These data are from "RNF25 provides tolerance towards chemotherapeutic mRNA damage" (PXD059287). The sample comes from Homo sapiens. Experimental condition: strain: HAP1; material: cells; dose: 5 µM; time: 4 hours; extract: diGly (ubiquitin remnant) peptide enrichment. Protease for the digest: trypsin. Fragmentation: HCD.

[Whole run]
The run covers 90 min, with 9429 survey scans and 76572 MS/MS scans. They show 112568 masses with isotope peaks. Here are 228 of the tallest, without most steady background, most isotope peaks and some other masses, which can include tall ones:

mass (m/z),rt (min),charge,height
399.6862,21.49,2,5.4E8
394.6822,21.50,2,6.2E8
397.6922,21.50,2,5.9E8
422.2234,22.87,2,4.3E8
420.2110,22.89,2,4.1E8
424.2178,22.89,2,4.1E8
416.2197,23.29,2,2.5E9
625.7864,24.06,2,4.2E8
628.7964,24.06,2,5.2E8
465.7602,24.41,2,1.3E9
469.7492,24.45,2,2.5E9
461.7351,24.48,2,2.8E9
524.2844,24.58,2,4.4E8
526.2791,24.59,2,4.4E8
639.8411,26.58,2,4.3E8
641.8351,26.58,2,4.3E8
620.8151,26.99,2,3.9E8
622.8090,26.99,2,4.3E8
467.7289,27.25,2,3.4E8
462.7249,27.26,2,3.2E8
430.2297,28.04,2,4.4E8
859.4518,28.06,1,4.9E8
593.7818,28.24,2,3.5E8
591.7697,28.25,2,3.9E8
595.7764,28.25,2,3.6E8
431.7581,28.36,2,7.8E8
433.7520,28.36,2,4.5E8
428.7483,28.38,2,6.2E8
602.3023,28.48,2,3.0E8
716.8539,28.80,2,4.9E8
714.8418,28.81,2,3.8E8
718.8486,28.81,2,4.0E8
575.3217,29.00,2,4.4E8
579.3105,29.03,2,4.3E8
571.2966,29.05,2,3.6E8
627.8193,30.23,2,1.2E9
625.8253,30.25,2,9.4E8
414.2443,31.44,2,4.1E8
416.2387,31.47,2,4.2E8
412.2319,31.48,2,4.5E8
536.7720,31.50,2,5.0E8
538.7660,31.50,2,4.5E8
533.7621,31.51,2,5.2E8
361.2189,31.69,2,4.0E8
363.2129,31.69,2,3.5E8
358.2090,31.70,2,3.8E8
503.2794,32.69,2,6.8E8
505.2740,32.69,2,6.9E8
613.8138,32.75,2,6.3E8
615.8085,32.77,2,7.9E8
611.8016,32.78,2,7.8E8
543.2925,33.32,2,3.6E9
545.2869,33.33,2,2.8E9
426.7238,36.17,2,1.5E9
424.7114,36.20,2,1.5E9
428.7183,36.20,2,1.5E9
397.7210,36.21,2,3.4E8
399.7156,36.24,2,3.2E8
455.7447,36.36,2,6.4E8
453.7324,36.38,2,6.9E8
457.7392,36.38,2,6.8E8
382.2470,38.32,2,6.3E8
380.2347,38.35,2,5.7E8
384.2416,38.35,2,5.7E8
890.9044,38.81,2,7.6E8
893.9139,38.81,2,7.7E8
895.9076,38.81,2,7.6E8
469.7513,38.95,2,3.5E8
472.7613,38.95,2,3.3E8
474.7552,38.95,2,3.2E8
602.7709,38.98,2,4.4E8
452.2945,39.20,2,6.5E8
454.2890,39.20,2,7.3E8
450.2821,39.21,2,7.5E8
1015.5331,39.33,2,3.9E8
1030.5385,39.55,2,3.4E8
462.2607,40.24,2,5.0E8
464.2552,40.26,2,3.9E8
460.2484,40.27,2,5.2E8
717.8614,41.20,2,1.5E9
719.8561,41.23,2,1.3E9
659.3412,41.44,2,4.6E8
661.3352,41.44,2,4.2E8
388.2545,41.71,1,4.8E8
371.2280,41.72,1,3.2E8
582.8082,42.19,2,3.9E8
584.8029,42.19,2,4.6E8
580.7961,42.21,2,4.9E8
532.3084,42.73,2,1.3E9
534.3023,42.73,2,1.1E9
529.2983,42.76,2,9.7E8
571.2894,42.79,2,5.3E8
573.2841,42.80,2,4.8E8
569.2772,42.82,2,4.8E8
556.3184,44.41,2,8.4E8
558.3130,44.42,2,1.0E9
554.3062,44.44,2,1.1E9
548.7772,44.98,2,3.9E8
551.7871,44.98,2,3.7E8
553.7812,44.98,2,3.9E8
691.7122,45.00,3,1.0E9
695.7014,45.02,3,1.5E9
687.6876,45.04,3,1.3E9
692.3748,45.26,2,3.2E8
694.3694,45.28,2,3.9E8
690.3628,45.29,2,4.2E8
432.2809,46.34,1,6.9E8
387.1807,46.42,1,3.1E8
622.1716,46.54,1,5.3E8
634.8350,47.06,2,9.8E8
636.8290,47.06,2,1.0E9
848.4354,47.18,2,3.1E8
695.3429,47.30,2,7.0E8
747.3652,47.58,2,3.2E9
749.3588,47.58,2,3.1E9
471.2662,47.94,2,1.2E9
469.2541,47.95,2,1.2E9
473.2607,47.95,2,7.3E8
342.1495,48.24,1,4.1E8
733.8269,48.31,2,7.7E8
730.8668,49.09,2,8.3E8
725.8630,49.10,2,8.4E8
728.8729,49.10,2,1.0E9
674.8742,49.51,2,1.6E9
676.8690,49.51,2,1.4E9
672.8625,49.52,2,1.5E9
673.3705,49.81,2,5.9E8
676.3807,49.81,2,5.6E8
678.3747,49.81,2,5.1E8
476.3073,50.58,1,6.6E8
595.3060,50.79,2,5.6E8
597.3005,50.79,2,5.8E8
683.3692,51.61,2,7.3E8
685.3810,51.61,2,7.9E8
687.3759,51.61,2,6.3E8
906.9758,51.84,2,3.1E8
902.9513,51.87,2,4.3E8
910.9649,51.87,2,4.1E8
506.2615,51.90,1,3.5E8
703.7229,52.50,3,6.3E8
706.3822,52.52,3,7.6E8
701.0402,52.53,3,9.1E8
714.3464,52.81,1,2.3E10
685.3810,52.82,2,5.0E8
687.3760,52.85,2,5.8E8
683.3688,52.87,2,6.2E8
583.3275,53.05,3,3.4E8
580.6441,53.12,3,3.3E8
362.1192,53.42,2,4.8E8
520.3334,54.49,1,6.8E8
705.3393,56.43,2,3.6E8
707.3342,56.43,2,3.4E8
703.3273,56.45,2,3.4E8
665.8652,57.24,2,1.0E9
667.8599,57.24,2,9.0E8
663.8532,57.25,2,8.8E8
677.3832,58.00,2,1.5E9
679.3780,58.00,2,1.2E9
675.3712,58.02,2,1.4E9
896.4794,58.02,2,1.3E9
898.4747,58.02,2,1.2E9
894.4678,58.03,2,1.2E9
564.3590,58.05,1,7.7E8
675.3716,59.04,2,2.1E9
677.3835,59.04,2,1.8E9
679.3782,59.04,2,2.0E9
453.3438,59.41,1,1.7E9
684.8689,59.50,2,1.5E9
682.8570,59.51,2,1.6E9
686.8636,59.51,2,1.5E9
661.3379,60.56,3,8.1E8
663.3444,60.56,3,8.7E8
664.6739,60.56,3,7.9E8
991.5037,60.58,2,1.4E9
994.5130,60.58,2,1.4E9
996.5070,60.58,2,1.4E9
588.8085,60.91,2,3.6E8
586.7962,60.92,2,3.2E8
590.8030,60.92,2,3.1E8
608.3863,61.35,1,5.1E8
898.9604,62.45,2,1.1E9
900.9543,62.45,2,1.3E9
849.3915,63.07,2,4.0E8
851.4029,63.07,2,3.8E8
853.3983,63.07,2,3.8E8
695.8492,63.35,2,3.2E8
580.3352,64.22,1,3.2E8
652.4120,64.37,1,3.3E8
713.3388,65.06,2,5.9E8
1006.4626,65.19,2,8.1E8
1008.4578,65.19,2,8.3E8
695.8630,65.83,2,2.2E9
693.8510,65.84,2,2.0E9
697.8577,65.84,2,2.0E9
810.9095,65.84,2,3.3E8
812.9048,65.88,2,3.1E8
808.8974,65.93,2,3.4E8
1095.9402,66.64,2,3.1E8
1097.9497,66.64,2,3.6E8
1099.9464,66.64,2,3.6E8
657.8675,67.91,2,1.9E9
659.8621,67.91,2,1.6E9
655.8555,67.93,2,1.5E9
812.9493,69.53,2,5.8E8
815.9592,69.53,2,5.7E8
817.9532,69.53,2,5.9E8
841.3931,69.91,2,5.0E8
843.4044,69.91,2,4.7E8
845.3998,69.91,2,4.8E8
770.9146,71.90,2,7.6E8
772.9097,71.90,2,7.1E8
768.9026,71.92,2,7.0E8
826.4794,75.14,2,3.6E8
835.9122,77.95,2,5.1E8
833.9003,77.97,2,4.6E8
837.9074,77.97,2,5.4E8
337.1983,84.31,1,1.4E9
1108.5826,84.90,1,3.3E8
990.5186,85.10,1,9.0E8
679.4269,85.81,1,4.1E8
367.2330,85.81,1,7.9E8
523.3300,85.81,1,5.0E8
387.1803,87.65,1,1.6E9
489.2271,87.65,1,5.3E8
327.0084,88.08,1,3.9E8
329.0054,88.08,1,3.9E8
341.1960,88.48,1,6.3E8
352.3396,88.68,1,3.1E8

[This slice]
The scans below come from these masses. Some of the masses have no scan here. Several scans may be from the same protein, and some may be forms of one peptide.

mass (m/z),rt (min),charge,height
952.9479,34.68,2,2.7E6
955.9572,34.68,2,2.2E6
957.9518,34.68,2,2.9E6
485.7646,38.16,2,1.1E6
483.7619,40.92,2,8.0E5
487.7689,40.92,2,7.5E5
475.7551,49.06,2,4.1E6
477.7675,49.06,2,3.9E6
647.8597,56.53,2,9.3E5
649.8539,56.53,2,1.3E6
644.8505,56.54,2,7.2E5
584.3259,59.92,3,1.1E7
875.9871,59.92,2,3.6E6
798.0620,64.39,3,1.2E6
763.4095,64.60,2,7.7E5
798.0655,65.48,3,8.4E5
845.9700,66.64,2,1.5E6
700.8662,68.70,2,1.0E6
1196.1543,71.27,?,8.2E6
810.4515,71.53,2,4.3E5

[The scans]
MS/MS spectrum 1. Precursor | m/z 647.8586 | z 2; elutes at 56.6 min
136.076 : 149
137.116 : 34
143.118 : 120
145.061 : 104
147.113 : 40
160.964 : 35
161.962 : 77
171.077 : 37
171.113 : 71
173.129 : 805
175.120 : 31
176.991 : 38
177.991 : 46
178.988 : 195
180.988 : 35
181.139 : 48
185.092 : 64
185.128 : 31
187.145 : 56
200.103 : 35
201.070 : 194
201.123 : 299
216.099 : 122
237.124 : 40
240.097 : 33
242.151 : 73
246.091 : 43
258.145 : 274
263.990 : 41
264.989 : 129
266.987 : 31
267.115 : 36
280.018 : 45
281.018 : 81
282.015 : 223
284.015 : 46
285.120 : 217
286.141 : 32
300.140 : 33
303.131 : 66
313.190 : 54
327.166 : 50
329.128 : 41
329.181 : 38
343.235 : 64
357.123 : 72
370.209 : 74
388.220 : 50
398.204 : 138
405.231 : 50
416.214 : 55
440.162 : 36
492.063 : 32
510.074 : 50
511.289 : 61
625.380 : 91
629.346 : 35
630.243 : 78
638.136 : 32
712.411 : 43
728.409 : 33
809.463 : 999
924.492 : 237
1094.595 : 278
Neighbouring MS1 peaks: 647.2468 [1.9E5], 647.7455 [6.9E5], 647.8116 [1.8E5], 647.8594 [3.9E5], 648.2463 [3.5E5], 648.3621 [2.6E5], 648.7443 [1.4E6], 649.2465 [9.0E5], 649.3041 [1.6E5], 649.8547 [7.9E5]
Interpretation: TVGIDPSPFTVR(+6.02)
P(correct): 99%
Source protein: Polyphosphoinositide phosphatase (FIG4, Q92562)
Peak identities: y1 +R(+6.02) 181.14, y5 625.38, y6 +S 712.41, y7 +P 809.46, y7++ 405.23, y8 +D 924.49, y10 +GI 1094.60, b2 +TV 201.12, b3 +G 258.15, a2 173.13, internal-GI-CO 143.12, internal-GI 171.11, internal-PS 185.09, internal-GID 286.14

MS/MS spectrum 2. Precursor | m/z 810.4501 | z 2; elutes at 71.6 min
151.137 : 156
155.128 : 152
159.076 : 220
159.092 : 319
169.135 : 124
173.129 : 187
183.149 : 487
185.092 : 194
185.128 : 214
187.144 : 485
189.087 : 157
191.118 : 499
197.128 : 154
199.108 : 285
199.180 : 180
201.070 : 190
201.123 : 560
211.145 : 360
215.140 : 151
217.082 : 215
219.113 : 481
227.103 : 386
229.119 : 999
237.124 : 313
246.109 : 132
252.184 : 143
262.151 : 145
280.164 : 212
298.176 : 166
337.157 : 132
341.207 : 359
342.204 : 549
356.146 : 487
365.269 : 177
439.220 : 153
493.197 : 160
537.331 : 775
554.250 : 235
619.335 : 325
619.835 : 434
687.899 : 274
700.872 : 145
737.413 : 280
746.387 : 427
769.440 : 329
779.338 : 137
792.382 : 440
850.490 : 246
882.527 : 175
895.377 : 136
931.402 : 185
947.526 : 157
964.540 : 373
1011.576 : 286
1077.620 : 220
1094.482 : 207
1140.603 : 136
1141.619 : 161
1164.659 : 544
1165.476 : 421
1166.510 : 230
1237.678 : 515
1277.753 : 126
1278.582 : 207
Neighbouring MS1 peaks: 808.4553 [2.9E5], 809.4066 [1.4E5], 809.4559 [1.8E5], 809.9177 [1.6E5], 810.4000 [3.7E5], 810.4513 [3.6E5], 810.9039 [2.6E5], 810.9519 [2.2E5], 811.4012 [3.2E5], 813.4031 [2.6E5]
Interpretation: TGSPLSLNLAEPVWK(+8.01)
P(correct): 99%
Source protein: E3 ubiquitin-protein ligase HERC2 (HERC2, O95714)
Peak identities: y1 +K(+8.01) 155.13, y2 +W 341.21, y4 +PV 537.33, y6 +AE 737.41, y7 +L 850.49, y8 +N 964.54, y9 +L 1077.62, y10 +S 1164.66, y11 +L 1277.75, y12++ +P 687.90, b2 +TG 159.08, b3 +S 246.11, y8-NH3 947.53, internal-SPL-H2O 280.16, internal-SPL 298.18, W immonium 159.09

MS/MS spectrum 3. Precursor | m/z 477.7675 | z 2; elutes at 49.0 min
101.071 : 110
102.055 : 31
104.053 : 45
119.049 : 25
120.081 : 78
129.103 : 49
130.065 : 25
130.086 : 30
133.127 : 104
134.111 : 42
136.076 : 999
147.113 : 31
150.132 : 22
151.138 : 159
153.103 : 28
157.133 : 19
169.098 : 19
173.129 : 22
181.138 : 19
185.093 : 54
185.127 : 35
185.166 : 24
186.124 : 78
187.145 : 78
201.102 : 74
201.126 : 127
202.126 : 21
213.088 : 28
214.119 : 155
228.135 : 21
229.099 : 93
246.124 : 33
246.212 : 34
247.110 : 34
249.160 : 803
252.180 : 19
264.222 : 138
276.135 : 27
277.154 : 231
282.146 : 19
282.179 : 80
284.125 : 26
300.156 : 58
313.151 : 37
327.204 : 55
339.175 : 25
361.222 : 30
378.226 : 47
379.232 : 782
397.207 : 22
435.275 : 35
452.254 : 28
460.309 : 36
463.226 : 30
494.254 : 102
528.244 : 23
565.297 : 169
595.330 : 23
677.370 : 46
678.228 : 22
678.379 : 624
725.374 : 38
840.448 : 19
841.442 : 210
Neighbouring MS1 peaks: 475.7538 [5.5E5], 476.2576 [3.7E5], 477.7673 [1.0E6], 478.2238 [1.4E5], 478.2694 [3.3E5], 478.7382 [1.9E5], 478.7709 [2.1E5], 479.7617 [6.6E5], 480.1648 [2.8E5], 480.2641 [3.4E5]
Interpretation: LYLADPMK(+4.03)
P(correct): 99%
Source protein: Signal recognition particle 9 kDa protein (SRP9, P49458)
Peak identities: y1 +K(+4.03) 151.14, y2 +M 282.18, y3 +P 379.23, y4 +D 494.25, y5 +A 565.30, y6 +L 678.38, y7 +Y 841.44, b2 +LY 277.15, y1-H2O 133.13, y1-NH3 134.11, y3-H2O 361.22, a2 249.16, internal-LA-CO 157.13, internal-DP-CO 185.09, internal-LA 185.13, internal-DP 213.09, internal-PM 229.10, internal-ADP 284.13, internal-LAD 300.16, internal-LADP 397.21, M immonium 104.05, Y immonium 136.08

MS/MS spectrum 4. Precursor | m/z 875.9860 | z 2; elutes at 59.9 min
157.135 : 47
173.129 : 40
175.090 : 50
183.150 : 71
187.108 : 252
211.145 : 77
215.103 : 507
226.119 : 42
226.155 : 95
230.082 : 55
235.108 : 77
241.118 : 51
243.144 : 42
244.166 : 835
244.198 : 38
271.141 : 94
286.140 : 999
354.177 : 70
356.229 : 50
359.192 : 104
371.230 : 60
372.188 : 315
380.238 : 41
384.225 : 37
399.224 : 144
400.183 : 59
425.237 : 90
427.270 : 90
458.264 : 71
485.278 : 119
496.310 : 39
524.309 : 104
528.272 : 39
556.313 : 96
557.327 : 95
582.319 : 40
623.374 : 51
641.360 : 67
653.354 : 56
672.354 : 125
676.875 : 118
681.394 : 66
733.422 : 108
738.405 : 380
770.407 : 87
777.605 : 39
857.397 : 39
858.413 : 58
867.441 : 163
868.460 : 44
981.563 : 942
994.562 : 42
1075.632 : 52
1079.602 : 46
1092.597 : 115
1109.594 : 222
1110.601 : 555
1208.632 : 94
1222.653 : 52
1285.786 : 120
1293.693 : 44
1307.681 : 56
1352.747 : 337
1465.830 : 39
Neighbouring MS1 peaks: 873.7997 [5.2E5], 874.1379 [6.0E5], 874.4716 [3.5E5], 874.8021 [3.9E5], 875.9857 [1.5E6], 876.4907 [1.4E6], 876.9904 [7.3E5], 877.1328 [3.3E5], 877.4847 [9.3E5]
Interpretation: DVAIK(+114.04)EPLVDVVDPK
P(correct): 99%
Source protein: Protein arginine N-methyltransferase 1 (PRMT1, Q99873)
Peak identities: y2 +PK 244.17, y3 +D 359.19, y4 +V 458.26, y5 +V 557.33, y6 +D 672.35, y9 +PLV 981.56, y10 +E 1110.60, y11 +K(+114.04) 1352.75, y11++ 676.88, y12 +I 1465.83, y12++ 733.42, b2 +DV 215.10, b3 +A 286.14, b4 +I 399.22, b5 +K(+114.04) 641.36, b6 +E 770.41, b7 +P 867.44, b9 +LV 1079.60, b11 +DV 1293.69, y2-H2O 226.16, y10-H2O 1092.60, a2 187.11, a4 371.23, internal-PL-CO 183.15, internal-PL 211.15, internal-K(+114.04)E-H2O 354.18, internal-IK(+114.04) 356.23, internal-K(+114.04)E 372.19, internal-PLVD 425.24, internal-AIK(+114.04) 427.27, internal-PLVDV 524.31, internal-AIK(+114.04)E 556.31, internal-PLVDVV 623.37

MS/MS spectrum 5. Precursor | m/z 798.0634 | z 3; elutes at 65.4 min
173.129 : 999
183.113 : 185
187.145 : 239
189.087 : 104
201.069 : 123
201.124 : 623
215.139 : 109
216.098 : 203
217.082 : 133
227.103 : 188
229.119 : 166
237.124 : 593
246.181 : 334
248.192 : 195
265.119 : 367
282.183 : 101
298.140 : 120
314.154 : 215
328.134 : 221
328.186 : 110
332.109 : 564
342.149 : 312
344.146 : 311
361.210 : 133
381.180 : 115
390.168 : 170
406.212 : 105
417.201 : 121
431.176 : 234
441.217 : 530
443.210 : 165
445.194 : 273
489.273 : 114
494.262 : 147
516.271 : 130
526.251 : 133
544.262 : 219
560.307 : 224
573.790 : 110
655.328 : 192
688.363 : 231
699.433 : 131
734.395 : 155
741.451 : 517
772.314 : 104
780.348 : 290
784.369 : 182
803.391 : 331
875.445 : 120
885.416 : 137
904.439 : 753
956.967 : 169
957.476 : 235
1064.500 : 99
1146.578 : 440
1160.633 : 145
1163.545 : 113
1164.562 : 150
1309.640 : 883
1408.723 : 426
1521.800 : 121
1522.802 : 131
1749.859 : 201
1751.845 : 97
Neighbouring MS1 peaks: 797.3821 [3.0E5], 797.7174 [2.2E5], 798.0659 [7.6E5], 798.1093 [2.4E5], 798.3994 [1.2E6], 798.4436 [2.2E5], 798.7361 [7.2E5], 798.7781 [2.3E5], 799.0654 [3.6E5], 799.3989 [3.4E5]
Interpretation: VTDDLVC[+125.0477]LVYK[+114.0429]TDQAQDVK
P(correct): 90%
Source protein: Signal recognition particle 9 kDa protein (SRP9, P49458)
Peak identities: y2 +VK 246.18, y3 +D 361.21, y4 +Q 489.27, y5 +A 560.31, y6 +Q 688.36, y7 +D 803.39, y8 +T 904.44, y9 +K[+114.0429] 1146.58, y9++ 573.79, y10 +Y 1309.64, y10++ 655.33, y11 +V 1408.72, y12 +L 1521.80, y13 +C[+125.0477] 1749.86, b2 +VT 201.12, b4 +DD 431.18, b5 +L 544.26, b2-H2O 183.11, b3-H2O 298.14, b5-H2O 526.25, a2 173.13, a5 516.27, internal-TD-CO 189.09, internal-TD 217.08, internal-DL 229.12, internal-C[+125.0477]L-CO 314.15, internal-VC[+125.0477] 328.13, internal-DLV 328.19, internal-TDD 332.11, internal-C[+125.0477]L 342.15, internal-DDL 344.15, internal-YK[+114.0429] 406.21, internal-LVC[+125.0477] 441.22, internal-TDDL 445.19, y12 M+1 1522.80

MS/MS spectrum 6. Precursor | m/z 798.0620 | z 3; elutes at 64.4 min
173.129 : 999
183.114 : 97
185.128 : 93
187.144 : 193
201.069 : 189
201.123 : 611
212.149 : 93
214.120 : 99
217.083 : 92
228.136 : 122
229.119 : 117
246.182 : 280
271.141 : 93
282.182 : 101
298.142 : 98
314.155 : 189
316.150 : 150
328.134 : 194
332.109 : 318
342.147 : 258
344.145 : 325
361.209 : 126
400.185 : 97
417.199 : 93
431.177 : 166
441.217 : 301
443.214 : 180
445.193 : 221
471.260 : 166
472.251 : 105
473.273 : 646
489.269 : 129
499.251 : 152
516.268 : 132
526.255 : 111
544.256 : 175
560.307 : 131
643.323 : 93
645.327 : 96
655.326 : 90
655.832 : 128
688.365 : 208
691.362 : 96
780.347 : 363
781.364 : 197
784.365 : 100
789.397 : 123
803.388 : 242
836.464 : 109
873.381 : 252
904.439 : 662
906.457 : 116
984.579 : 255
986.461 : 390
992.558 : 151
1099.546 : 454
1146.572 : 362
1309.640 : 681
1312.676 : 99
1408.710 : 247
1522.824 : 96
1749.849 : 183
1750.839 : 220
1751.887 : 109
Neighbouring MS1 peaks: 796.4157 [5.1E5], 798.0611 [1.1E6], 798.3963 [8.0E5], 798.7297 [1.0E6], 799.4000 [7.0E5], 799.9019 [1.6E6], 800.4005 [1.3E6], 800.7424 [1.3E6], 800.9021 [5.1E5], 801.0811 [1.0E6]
Same precursor as scan 5. Shared peaks include scan 5's y6, y7, y8, y9, y10, y10++, y11 and y13.
Interpretation: VTDDLVC[+125.0477]LVYK[+114.0429]TDQAQDVK
P(correct): 90%
Source protein: Signal recognition particle 9 kDa protein (SRP9, P49458)
Peak identities: y2 +VK 246.18, y3 +D 361.21, y4 +Q 489.27, y5 +A 560.31, y6 +Q 688.37, y7 +D 803.39, y8 +T 904.44, y9 +K[+114.0429] 1146.57, y10 +Y 1309.64, y10++ 655.33, y11 +V 1408.71, y13 +C[+125.0477]L 1749.85, b2 +VT 201.12, b3 +D 316.15, b4 +D 431.18, b5 +L 544.26, b6 +V 643.32, y4-H2O 471.26, b2-H2O 183.11, b3-H2O 298.14, b5-H2O 526.26, a2 173.13, a5 516.27, internal-TD 217.08, internal-DL 229.12, internal-C[+125.0477]L-CO 314.16, internal-VC[+125.0477] 328.13, internal-TDD 332.11, internal-C[+125.0477]L 342.15, internal-DDL 344.15, internal-LVC[+125.0477] 441.22, internal-DDLV 443.21, internal-TDDL 445.19, y10++ M+1 655.83, y13 M+1 1750.84

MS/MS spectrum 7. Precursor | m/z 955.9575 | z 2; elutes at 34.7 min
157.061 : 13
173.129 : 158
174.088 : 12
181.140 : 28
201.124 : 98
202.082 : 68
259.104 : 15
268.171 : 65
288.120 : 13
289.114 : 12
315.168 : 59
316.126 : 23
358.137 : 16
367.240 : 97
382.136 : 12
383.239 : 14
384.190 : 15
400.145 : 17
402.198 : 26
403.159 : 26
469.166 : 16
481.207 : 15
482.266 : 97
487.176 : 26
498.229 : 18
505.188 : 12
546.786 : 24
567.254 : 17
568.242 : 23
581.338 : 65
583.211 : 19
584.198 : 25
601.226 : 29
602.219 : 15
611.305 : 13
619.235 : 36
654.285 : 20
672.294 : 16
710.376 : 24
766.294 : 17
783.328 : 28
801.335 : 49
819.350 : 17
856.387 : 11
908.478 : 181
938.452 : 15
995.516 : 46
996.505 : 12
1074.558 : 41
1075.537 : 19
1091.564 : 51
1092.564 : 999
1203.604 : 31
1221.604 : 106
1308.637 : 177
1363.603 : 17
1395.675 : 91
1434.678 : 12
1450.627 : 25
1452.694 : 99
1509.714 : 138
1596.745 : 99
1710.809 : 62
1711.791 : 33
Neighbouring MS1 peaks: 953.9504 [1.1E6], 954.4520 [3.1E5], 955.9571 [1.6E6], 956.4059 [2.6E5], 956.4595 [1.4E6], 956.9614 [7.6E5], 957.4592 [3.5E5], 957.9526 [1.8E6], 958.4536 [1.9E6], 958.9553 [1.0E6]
Interpretation: TVNSGGSSEPSPTEVDVSR(+6.02)
P(correct): 99%
Source protein: F-box only protein 38 (FBXO38, Q6PIJ6)
Peak identities: y1 +R(+6.02) 181.14, y2 +S 268.17, y3 +V 367.24, y4 +D 482.27, y5 +V 581.34, y6 +E 710.38, y8 +PT 908.48, y9 +S 995.52, y10 +P 1092.56, y10++ 546.79, y11 +E 1221.60, y11++ 611.31, y12 +S 1308.64, y13 +S 1395.68, y14 +G 1452.69, y15 +G 1509.71, y16 +S 1596.75, b2 +TV 201.12, b3 +N 315.17, b4 +S 402.20, b9 819.35, y10-H2O 1074.56, y10-NH3 1075.54, y11-H2O 1203.60, y14-H2O 1434.68, b4-H2O 384.19, b6-H2O 498.23, b8-H2O 672.29, b9-H2O 801.34, a2 173.13, internal-NS-CO 174.09, internal-NS 202.08, internal-NSG 259.10, internal-SGGS 289.11, internal-NSGG 316.13

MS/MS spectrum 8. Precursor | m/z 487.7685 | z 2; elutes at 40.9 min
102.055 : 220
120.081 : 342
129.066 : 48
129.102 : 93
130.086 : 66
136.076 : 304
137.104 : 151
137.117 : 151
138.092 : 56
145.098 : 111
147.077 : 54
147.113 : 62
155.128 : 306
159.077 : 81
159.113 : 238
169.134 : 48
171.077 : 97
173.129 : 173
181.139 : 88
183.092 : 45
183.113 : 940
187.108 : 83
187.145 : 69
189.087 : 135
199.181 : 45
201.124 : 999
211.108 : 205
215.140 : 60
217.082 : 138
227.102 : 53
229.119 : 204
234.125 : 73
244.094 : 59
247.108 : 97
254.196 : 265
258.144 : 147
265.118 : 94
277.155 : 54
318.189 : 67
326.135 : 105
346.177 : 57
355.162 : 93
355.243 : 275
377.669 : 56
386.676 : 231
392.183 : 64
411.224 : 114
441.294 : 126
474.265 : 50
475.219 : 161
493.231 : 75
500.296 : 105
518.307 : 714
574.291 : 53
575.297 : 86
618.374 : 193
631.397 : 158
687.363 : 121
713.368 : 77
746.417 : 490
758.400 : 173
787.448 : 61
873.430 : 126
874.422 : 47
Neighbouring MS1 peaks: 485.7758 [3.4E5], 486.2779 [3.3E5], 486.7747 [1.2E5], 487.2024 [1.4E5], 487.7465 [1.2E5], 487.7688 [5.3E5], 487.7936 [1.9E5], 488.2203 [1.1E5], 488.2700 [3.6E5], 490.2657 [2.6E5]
Interpretation: EVDIYTVK(+8.01)
P(correct): 99%
Source protein: Protein arginine N-methyltransferase 1 (PRMT1, Q99873) (or a close relative)
Peak identities: y1 +K(+8.01) 155.13, y2 +V 254.20, y3 +T 355.24, y4 +Y 518.31, y5 +I 631.40, y6 +D 746.42, b2 +EV 229.12, y1-H2O 137.12, y4-H2O 500.30, b2-H2O 211.11, b3-H2O 326.14, a1 102.06, a2 201.12, internal-YT-H2O 247.11, internal-YT 265.12, internal-IY 277.16, internal-DIY 392.18, internal-DIYT 493.23, Y immonium 136.08

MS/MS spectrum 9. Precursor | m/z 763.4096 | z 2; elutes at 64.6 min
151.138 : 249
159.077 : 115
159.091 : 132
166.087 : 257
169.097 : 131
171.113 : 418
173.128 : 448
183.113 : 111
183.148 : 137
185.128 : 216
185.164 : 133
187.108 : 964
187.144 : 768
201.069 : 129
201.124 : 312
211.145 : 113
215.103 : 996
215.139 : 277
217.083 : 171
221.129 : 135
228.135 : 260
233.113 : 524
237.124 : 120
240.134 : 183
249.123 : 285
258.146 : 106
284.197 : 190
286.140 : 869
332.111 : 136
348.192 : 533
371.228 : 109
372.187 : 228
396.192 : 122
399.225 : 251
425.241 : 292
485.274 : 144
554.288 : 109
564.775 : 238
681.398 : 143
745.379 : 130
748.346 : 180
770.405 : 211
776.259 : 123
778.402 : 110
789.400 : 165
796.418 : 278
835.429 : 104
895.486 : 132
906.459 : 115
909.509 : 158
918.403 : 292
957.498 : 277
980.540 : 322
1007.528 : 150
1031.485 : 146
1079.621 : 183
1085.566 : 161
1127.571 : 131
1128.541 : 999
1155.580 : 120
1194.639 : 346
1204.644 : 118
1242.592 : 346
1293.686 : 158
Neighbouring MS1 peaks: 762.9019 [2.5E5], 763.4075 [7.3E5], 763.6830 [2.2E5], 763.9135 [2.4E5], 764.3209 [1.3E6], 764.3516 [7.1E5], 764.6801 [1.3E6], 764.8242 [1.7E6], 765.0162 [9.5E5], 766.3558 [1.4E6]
Compared with scan 4, the neutral mass is about 225.15 Da lighter. The peaks in common include scan 4's b2, b3, b4, b6 and b9. Moved by the same mass: that scan's y4 to 233.11 (y2 here).
Interpretation: DVAIK(+114.04)EPLVDVVD
P(correct): 99%
Source protein: Protein arginine N-methyltransferase 1 (PRMT1, Q99873)
Peak identities: y2 +VD 233.11, b2 +DV 215.10, b3 +A 286.14, b4 +I 399.23, b6 +K(+114.04)E 770.41, b8 +PL 980.54, b9 +V 1079.62, b10 +D 1194.64, a2 187.11, a3 258.15, a4 371.23, internal-VAI 284.20, internal-PLVD 425.24, internal-IK(+114.04)E 485.27

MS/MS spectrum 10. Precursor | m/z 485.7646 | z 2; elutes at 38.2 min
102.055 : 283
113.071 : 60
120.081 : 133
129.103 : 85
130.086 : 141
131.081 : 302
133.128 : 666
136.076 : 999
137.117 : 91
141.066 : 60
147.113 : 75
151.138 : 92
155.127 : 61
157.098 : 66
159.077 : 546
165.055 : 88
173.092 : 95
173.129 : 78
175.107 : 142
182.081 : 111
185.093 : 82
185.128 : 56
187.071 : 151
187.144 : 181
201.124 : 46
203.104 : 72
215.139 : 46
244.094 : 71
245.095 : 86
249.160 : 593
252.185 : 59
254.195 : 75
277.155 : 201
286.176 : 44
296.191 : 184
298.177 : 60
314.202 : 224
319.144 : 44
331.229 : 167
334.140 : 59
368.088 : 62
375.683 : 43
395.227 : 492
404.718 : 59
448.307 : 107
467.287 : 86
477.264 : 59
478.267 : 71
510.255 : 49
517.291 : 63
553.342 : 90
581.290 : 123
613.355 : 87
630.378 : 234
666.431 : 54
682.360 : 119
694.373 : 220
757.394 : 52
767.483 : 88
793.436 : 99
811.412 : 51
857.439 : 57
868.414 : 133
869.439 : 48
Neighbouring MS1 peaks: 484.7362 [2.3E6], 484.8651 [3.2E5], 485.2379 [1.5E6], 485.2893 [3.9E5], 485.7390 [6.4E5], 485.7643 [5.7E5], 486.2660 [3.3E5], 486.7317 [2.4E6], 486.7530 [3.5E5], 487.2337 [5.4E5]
Against scan 3, this peptide measures about 15.99 Da heavier. The peaks in common include that scan's b2 and y1. Moved by the same mass: scan 3's y2 to 298.18, y3 to 395.23, y4 to 510.26, y5 to 581.29, y6 to 694.37.
Interpretation: LYLADPM(+15.99)K(+4.03)
P(correct): 99%
Source protein: Signal recognition particle 9 kDa protein (SRP9, P49458)
Peak identities: y1 +K(+4.03) 151.14, y2 +M(+15.99) 298.18, y3 +P 395.23, y4 +D 510.26, y5 +A 581.29, y6 +L 694.37, y7 +Y 857.44, b2 +LY 277.16, y1-H2O 133.13, y3-CH4SO 331.23, y5-CH4SO 517.29, y6-CH4SO 630.38, y7-CH4SO 793.44, a2 249.16, Y immonium 136.08

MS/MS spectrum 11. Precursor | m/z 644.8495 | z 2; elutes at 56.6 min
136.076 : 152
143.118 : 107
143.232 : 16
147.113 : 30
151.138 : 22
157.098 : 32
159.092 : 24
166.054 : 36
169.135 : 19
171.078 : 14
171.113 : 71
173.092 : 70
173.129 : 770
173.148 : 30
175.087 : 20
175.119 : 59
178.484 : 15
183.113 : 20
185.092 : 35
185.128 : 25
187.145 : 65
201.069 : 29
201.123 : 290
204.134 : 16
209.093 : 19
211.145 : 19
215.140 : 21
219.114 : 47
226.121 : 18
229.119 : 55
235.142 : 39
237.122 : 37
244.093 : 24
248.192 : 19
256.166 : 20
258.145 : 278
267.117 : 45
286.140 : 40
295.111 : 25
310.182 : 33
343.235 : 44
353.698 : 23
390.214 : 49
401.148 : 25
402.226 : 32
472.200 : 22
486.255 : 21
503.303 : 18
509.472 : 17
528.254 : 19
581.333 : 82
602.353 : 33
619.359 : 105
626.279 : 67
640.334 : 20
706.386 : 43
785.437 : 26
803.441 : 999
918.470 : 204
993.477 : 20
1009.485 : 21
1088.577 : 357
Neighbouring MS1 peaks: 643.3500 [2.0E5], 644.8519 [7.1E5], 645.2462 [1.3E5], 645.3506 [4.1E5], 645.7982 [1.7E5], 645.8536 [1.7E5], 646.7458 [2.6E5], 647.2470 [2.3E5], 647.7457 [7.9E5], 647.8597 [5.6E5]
Compared with scan 1, this peptide measures about 6.02 Da lighter. Recurring here: that scan's b2 and b3. Shifted by that mass, divided by the ion's charge: that scan's y1 to 175.12, y5 to 619.36, y6 to 706.39, y7 to 803.44, y7++ to 402.23.
Interpretation: TVGIDPSPFTVR
P(correct): 99%
Source protein: Polyphosphoinositide phosphatase (FIG4, Q92562)
Peak identities: y1 +R 175.12, y5 619.36, y6 +S 706.39, y6++ 353.70, y7 +P 803.44, y7++ 402.23, y8 +D 918.47, y10 +GI 1088.58, b2 +TV 201.12, b3 +G 258.15, b5 +ID 486.26, y7-H2O 785.44, b2-H2O 183.11, a2 173.13, internal-GI-CO 143.12, internal-VG 157.10, internal-GI 171.11, internal-PS 185.09, internal-ID 229.12, internal-GID 286.14

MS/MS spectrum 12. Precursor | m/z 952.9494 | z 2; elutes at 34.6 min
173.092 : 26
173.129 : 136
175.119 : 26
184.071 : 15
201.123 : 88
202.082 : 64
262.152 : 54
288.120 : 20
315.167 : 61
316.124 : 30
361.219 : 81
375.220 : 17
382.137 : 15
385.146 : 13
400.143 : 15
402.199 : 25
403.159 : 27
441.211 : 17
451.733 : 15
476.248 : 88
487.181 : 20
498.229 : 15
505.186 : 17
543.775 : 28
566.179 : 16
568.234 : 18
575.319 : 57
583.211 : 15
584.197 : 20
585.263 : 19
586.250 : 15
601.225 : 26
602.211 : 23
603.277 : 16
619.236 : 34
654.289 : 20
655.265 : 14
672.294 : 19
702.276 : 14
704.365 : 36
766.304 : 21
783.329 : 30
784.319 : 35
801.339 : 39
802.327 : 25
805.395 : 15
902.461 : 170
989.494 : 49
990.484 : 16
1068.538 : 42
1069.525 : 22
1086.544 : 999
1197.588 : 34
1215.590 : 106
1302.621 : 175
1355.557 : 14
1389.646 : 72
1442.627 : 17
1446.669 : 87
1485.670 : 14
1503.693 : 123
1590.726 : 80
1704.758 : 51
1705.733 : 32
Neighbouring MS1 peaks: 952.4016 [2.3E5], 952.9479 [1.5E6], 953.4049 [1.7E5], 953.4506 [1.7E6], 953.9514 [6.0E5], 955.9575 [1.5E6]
Against scan 7, this peptide measures about 6.02 Da lighter. Shared peaks include scan 7's b2, b3 and b4. Shifted by that mass: that scan's y1 to 175.12, y2 to 262.15, y3 to 361.22, y4 to 476.25, y5 to 575.32.
Interpretation: TVNSGGSSEPSPTEVDVSR
P(correct): 99%
Source protein: F-box only protein 38 (FBXO38, Q6PIJ6)
Peak identities: y1 +R 175.12, y2 +S 262.15, y3 +V 361.22, y4 +D 476.25, y5 +V 575.32, y6 +E 704.37, y7 +T 805.40, y8 +P 902.46, y9 +S 989.49, y10 +P 1086.54, y10++ 543.78, y11 +E 1215.59, y12 +S 1302.62, y13 +S 1389.65, y14 +G 1446.67, y15 +G 1503.69, y16 +S 1590.73, y17 +N 1704.76, b2 +TV 201.12, b3 +N 315.17, b4 +S 402.20, b7 +GGS 603.28, y10-H2O 1068.54, y10-NH3 1069.53, y11-H2O 1197.59, y15-H2O 1485.67, b5-H2O 441.21, b6-H2O 498.23, b7-H2O 585.26, b7-NH3 586.25, b8-H2O 672.29, b9-H2O 801.34, b9-NH3 802.33, a2 173.13, internal-NS-H2O 184.07, internal-NS 202.08, internal-NSGG 316.12

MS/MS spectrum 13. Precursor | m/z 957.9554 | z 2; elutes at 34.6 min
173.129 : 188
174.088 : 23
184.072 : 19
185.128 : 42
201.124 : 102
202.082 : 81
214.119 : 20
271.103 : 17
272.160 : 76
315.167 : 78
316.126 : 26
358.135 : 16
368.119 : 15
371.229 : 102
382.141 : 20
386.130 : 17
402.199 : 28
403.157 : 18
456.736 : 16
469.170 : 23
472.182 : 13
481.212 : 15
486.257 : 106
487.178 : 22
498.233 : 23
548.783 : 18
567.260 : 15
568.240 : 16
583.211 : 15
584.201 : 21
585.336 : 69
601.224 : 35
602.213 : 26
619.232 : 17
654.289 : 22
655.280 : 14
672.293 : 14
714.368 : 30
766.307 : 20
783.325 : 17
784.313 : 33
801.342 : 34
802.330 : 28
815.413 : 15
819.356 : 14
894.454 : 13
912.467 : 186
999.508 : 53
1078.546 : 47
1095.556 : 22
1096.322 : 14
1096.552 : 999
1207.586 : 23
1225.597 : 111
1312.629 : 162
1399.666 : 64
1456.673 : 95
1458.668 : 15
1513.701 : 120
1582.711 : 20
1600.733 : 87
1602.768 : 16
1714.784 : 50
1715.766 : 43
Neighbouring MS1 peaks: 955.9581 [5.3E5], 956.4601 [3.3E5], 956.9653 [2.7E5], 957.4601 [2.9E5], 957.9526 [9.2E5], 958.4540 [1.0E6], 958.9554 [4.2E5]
Against scan 12, the neutral mass is about 10.01 Da heavier. The peaks in common include that scan's b2, b3 and b4. Moved by the same mass: that scan's y1 to 185.13, y2 to 272.16, y3 to 371.23, y4 to 486.26, y6 to 714.37.
Interpretation: TVNSGGSSEPSPTEVDVSR(+10.01)
P(correct): 99%
Source protein: F-box only protein 38 (FBXO38, Q6PIJ6)
Peak identities: y1 +R(+10.01) 185.13, y2 +S 272.16, y3 +V 371.23, y4 +D 486.26, y6 +EV 714.37, y7 +T 815.41, y8 +P 912.47, y9 +S 999.51, y10 +P 1096.55, y10++ 548.78, y11 +E 1225.60, y12 +S 1312.63, y13 +S 1399.67, y14 +G 1456.67, y15 +G 1513.70, y16 +S 1600.73, y17 +N 1714.78, b2 +TV 201.12, b3 +N 315.17, b4 +S 402.20, b9 819.36, y8-H2O 894.45, y10-H2O 1078.55, y11-H2O 1207.59, y16-H2O 1582.71, b6-H2O 498.23, b8-H2O 672.29, b9-H2O 801.34, b9-NH3 802.33, a2 173.13, internal-NS-CO 174.09, internal-NS-H2O 184.07, internal-NS 202.08, internal-VN 214.12, internal-NSGG 316.13

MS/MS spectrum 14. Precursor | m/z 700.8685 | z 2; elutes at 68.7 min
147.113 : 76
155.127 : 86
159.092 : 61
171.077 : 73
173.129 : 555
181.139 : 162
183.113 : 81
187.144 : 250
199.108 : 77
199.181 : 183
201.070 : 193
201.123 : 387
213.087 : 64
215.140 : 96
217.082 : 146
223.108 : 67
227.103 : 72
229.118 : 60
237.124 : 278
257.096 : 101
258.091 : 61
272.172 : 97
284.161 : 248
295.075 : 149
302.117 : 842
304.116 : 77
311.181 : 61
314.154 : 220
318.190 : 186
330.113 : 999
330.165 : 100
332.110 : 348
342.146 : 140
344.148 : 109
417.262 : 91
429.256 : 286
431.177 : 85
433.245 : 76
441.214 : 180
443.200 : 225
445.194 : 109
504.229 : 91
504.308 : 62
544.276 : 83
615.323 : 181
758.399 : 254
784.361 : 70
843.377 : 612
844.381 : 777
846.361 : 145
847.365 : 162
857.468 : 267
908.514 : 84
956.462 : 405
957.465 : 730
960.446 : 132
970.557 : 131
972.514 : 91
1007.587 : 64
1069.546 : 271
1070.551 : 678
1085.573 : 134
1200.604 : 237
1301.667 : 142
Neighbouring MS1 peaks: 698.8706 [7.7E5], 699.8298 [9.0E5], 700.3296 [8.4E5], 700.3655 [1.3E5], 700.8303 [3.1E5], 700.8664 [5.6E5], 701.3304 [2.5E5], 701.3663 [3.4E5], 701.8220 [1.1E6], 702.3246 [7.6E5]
Relative to scan 6, the neutral mass is about 991.44 Da lighter. Recurring here: scan 6's b2 and b4. Moved by the same mass: scan 6's y9 to 155.13 (y1 here), y10 to 318.19 (y2 here), y11 to 417.26 (y3 here), y13 to 758.40 (y5 here).
Interpretation: VTDDLVC[+125.0477]LVYK[+8.0142]
P(correct): 90%
Source protein: Signal recognition particle 9 kDa protein (SRP9, P49458)
Peak identities: y1 +K[+8.0142] 155.13, y2 +Y 318.19, y3 +V 417.26, y5 +C[+125.0477]L 758.40, y6 +V 857.47, y7 +L 970.56, y8 +D 1085.57, y9 +D 1200.60, b2 +VT 201.12, b4 +DD 431.18, b2-H2O 183.11, a2 173.13

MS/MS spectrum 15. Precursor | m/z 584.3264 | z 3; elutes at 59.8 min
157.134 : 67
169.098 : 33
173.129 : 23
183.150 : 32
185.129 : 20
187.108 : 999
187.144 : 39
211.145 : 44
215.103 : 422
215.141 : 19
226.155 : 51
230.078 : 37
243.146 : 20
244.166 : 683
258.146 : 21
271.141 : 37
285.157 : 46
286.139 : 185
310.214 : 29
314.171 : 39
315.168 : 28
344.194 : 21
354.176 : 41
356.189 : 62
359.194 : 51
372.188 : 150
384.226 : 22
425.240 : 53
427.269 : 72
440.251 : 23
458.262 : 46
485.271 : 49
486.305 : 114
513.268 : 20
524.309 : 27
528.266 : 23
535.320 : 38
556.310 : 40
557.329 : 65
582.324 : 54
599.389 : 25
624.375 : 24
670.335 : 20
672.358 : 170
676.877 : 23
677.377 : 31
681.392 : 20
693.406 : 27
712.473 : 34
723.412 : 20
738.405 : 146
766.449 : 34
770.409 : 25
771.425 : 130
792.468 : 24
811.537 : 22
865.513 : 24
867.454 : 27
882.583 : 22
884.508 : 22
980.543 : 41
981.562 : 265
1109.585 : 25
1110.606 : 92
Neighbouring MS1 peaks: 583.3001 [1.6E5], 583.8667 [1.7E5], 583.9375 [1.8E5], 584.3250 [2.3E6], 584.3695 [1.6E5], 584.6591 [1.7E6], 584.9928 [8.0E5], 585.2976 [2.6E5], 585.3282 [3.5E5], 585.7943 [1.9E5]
The same neutral mass as scan 4, at another charge and at about the same time. Recurring here: scan 4's y2, y3, y4, y5, y6, y9, y10 and y11++.
Interpretation: DVAIK(+114.04)EPLVDVVDPK
P(correct): 99%
Source protein: Protein arginine N-methyltransferase 1 (PRMT1, Q99873)
Peak identities: y2 +PK 244.17, y3 +D 359.19, y4 +V 458.26, y5 +V 557.33, y6 +D 672.36, y7 +V 771.43, y8 +L 884.51, y9 +P 981.56, y10 +E 1110.61, y11++ +K(+114.04) 676.88, b2 +DV 215.10, b3 +A 286.14, b6 +IK(+114.04)E 770.41, b7 +P 867.45, b8 +L 980.54, y2-H2O 226.16, y4-H2O 440.25, a2 187.11, a3 258.15, internal-AI-CO 157.13, internal-PL-CO 183.15, internal-AI 185.13, internal-PL 211.15, internal-PLV 310.21, internal-VDV 314.17, internal-K(+114.04)E-CO 344.19, internal-K(+114.04)E-H2O 354.18, internal-K(+114.04)E 372.19, internal-PLVD 425.24, internal-AIK(+114.04) 427.27, internal-IK(+114.04)E 485.27, internal-PLVDV 524.31, internal-AIK(+114.04)E 556.31, internal-IK(+114.04)EP 582.32, y11++ M+1 677.38

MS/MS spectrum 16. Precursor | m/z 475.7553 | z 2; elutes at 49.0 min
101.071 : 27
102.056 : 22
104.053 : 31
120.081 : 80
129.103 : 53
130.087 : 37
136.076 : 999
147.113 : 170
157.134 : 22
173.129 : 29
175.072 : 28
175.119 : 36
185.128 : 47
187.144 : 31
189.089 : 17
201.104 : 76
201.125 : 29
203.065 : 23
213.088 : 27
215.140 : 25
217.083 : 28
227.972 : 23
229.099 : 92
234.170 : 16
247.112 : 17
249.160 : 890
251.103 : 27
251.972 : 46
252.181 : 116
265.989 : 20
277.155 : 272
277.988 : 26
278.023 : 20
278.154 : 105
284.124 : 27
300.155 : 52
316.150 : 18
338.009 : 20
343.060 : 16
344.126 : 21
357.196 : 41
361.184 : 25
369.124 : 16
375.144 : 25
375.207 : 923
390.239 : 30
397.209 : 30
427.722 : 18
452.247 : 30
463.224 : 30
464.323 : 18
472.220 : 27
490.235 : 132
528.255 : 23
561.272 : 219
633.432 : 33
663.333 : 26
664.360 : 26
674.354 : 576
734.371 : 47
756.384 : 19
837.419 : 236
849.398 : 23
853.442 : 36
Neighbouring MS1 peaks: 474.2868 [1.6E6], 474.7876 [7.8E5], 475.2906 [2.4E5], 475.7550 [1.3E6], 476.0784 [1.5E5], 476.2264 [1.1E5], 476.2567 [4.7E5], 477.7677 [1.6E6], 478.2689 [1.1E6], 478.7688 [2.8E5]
Compared with scan 3, this peptide measures about 4.02 Da lighter. Recurring here: scan 3's b2. Moved by the same mass: that scan's y1 to 147.11, y2 to 278.15, y3 to 375.21, y4 to 490.24, y5 to 561.27.
Interpretation: LYLADPMK
P(correct): 99%
Source protein: Signal recognition particle 9 kDa protein (SRP9, P49458)
Peak identities: y1 +K 147.11, y2 +M 278.15, y3 +P 375.21, y4 +D 490.24, y5 +A 561.27, y6 +L 674.35, y7 +Y 837.42, b2 +LY 277.16, b3 +L 390.24, y1-H2O 129.10, y1-NH3 130.09, y3-H2O 357.20, y4-H2O 472.22, a2 249.16, internal-LA-CO 157.13, internal-LA 185.13, internal-PM-CO 201.10, internal-DP 213.09, internal-PM 229.10, internal-ADP 284.12, internal-LAD 300.16, internal-DPM 344.13, internal-LADP 397.21, M immonium 104.05, Y immonium 136.08

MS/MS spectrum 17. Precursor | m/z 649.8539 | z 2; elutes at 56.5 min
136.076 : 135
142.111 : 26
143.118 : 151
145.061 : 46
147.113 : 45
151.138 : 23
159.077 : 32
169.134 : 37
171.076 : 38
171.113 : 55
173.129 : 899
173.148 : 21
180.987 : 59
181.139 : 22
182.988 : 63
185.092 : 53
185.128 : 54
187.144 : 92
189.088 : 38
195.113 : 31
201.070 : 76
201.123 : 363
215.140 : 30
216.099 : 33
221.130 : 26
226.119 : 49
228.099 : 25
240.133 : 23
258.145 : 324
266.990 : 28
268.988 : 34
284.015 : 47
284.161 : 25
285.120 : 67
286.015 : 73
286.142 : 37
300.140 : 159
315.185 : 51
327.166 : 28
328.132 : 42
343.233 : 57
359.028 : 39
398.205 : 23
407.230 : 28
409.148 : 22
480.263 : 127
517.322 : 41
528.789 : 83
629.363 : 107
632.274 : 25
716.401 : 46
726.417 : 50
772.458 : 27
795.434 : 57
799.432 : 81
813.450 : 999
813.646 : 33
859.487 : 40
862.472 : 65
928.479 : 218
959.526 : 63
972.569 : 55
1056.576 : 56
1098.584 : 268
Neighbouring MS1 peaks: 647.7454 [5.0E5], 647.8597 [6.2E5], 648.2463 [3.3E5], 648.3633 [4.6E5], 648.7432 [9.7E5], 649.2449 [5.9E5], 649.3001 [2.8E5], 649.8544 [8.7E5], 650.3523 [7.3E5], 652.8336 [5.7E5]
Compared with scan 11, the neutral mass is about 10.01 Da heavier. The peaks in common include that scan's b2 and b3. Shifted by that mass, divided by the ion's charge: that scan's y1 to 185.13, y5 to 629.36, y6 to 716.40, y7 to 813.45, y7++ to 407.23.
Interpretation: TVGIDPSPFTVR(+10.01)
P(correct): 99%
Source protein: Polyphosphoinositide phosphatase (FIG4, Q92562)
Peak identities: y1 +R(+10.01) 185.13, y5 629.36, y6 +S 716.40, y7 +P 813.45, y7++ 407.23, y8 +D 928.48, y10 +GI 1098.58, b2 +TV 201.12, b3 +G 258.15, y7-H2O 795.43, b3-H2O 240.13, a2 173.13, internal-GI-CO 143.12, internal-GI 171.11, internal-PS 185.09, internal-GID 286.14

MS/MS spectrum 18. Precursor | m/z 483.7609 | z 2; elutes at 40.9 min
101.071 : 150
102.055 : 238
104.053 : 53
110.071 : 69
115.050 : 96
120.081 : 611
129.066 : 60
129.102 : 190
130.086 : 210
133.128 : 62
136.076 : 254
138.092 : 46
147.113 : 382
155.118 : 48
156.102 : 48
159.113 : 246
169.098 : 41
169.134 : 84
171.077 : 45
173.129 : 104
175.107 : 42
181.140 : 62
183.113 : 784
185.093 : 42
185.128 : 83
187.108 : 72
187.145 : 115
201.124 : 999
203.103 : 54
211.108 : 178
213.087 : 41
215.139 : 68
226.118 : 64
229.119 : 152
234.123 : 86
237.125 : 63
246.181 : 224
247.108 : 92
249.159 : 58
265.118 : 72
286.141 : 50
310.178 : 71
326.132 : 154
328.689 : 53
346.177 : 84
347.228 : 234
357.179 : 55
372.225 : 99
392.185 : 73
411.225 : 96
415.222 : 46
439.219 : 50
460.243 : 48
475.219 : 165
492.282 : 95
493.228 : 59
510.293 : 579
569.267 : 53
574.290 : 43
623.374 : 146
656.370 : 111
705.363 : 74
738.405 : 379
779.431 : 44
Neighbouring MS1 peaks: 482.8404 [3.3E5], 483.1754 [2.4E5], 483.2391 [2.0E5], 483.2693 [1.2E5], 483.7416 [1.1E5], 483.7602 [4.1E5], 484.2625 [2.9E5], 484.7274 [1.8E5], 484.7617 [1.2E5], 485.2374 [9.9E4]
Against scan 8, this peptide measures about 8.02 Da lighter. Shared peaks include scan 8's b2. Moved by the same mass: that scan's y1 to 147.11, y2 to 246.18, y3 to 347.23, y4 to 510.29, y5 to 623.37.
Interpretation: EVDIYTVK
P(correct): 99%
Source protein: Protein arginine N-methyltransferase 1 (PRMT1, Q99873) (or a close relative)
Peak identities: y1 +K 147.11, y2 +V 246.18, y3 +T 347.23, y4 +Y 510.29, y5 +I 623.37, y6 +D 738.41, b2 +EV 229.12, y1-H2O 129.10, y1-NH3 130.09, y4-H2O 492.28, b2-H2O 211.11, b3-H2O 326.13, b4-H2O 439.22, a1 102.06, a2 201.12, internal-YT-CO 237.13, internal-YT-H2O 247.11, internal-YT 265.12, internal-DIY 392.19, internal-DIYT 493.23, Y immonium 136.08

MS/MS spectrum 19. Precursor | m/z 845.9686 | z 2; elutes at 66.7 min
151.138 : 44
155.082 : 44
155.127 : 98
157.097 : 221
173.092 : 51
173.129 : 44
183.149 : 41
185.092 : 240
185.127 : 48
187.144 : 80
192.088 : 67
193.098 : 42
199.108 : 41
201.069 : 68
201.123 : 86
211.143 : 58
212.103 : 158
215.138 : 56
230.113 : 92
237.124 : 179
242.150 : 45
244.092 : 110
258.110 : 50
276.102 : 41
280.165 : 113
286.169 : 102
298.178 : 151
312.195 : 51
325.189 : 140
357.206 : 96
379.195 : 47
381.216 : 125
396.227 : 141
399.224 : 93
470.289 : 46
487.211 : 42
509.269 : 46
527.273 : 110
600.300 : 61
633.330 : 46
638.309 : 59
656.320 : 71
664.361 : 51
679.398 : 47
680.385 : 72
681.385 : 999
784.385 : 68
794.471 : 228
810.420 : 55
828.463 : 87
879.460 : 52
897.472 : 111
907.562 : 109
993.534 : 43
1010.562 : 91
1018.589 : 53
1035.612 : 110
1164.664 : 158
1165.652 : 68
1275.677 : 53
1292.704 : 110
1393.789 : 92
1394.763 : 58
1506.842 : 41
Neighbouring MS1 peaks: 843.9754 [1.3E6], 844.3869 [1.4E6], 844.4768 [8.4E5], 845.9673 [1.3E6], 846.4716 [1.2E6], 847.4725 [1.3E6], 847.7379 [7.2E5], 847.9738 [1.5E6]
Interpretation: SPLTQEQLIPNLAMK(+8.01)
P(correct): 99%
Source protein: E3 ubiquitin-protein ligase CHIP (STUB1, Q9UNE7)
Peak identities: y1 +K(+8.01) 155.13, y2 +M 286.17, y3 +A 357.21, y4 +L 470.29, y6 +PN 681.39, y7 +I 794.47, y8 +L 907.56, y9 +Q 1035.61, y10 +E 1164.66, y11 +Q 1292.70, y13 +LT 1506.84, b2 +SP 185.09, b3 +L 298.18, b4 +T 399.22, b6 +QE 656.32, b7 +Q 784.39, b8 +L 897.47, b9 +I 1010.56, y6-NH3 664.36, y9-NH3 1018.59, y11-NH3 1275.68, b3-H2O 280.17, b4-H2O 381.22, b5-H2O 509.27, b6-H2O 638.31, b8-H2O 879.46, b9-NH3 993.53, a2 157.10, internal-PL-CO 183.15, internal-LA 185.13, internal-LT-CO 187.14, internal-PL 211.14, internal-PN 212.10, internal-LT 215.14, internal-TQ 230.11, internal-QL 242.15, internal-QE 258.11, internal-PLT 312.20, internal-IPN 325.19, internal-PNLA 396.23

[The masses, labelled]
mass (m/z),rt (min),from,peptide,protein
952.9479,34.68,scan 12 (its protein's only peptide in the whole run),TVNSGGSSEPSPTEVDVSR,FBXO38 (rests on one peptide)
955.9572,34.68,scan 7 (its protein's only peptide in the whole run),TVNSGGSSEPSPTEVDVSR(+6.02),FBXO38 (rests on one peptide)
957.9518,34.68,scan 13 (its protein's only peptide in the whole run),TVNSGGSSEPSPTEVDVSR(+10.01),FBXO38 (rests on one peptide)
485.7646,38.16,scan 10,LYLADPM(+15.99)K(+4.03),SRP9
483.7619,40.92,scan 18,EVDIYTVK,PRMT1 (or a close relative)
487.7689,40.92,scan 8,EVDIYTVK(+8.01),PRMT1 (or a close relative)
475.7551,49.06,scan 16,LYLADPMK,SRP9
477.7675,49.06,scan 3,LYLADPMK(+4.03),SRP9
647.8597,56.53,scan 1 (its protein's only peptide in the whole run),TVGIDPSPFTVR(+6.02),FIG4 (rests on one peptide)
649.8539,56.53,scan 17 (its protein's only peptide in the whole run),TVGIDPSPFTVR(+10.01),FIG4 (rests on one peptide)
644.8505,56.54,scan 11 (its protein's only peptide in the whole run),TVGIDPSPFTVR,FIG4 (rests on one peptide)
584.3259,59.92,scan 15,DVAIK(+114.04)EPLVDVVDPK,PRMT1
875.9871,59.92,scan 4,DVAIK(+114.04)EPLVDVVDPK,PRMT1
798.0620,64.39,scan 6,VTDDLVC[+125.0477]LVYK[+114.0429]TDQAQDVK,SRP9
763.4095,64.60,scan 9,DVAIK(+114.04)EPLVDVVD,PRMT1
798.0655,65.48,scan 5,VTDDLVC[+125.0477]LVYK[+114.0429]TDQAQDVK,SRP9
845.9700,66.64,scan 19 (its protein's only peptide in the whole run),SPLTQEQLIPNLAMK(+8.01),STUB1 (rests on one peptide)
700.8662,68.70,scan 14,VTDDLVC[+125.0477]LVYK[+8.0142],SRP9
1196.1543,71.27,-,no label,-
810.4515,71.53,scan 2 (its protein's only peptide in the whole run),TGSPLSLNLAEPVWK(+8.01),HERC2 (rests on one peptide)

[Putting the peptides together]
- Scans 3, 5, 6, 10, 14 and 16: 3 peptides of Signal recognition particle 9 kDa protein (SRP9, P49458). These scans cover residues 17-24 and 42-60 of its 86 residues.
- Scans 4, 8, 9, 15 and 18: 3 peptides of Protein arginine N-methyltransferase 1 (PRMT1, Q99873). These scans cover residues 229-243 and 254-261 of its 371 residues. 1 of the peptides could also come from a close relative.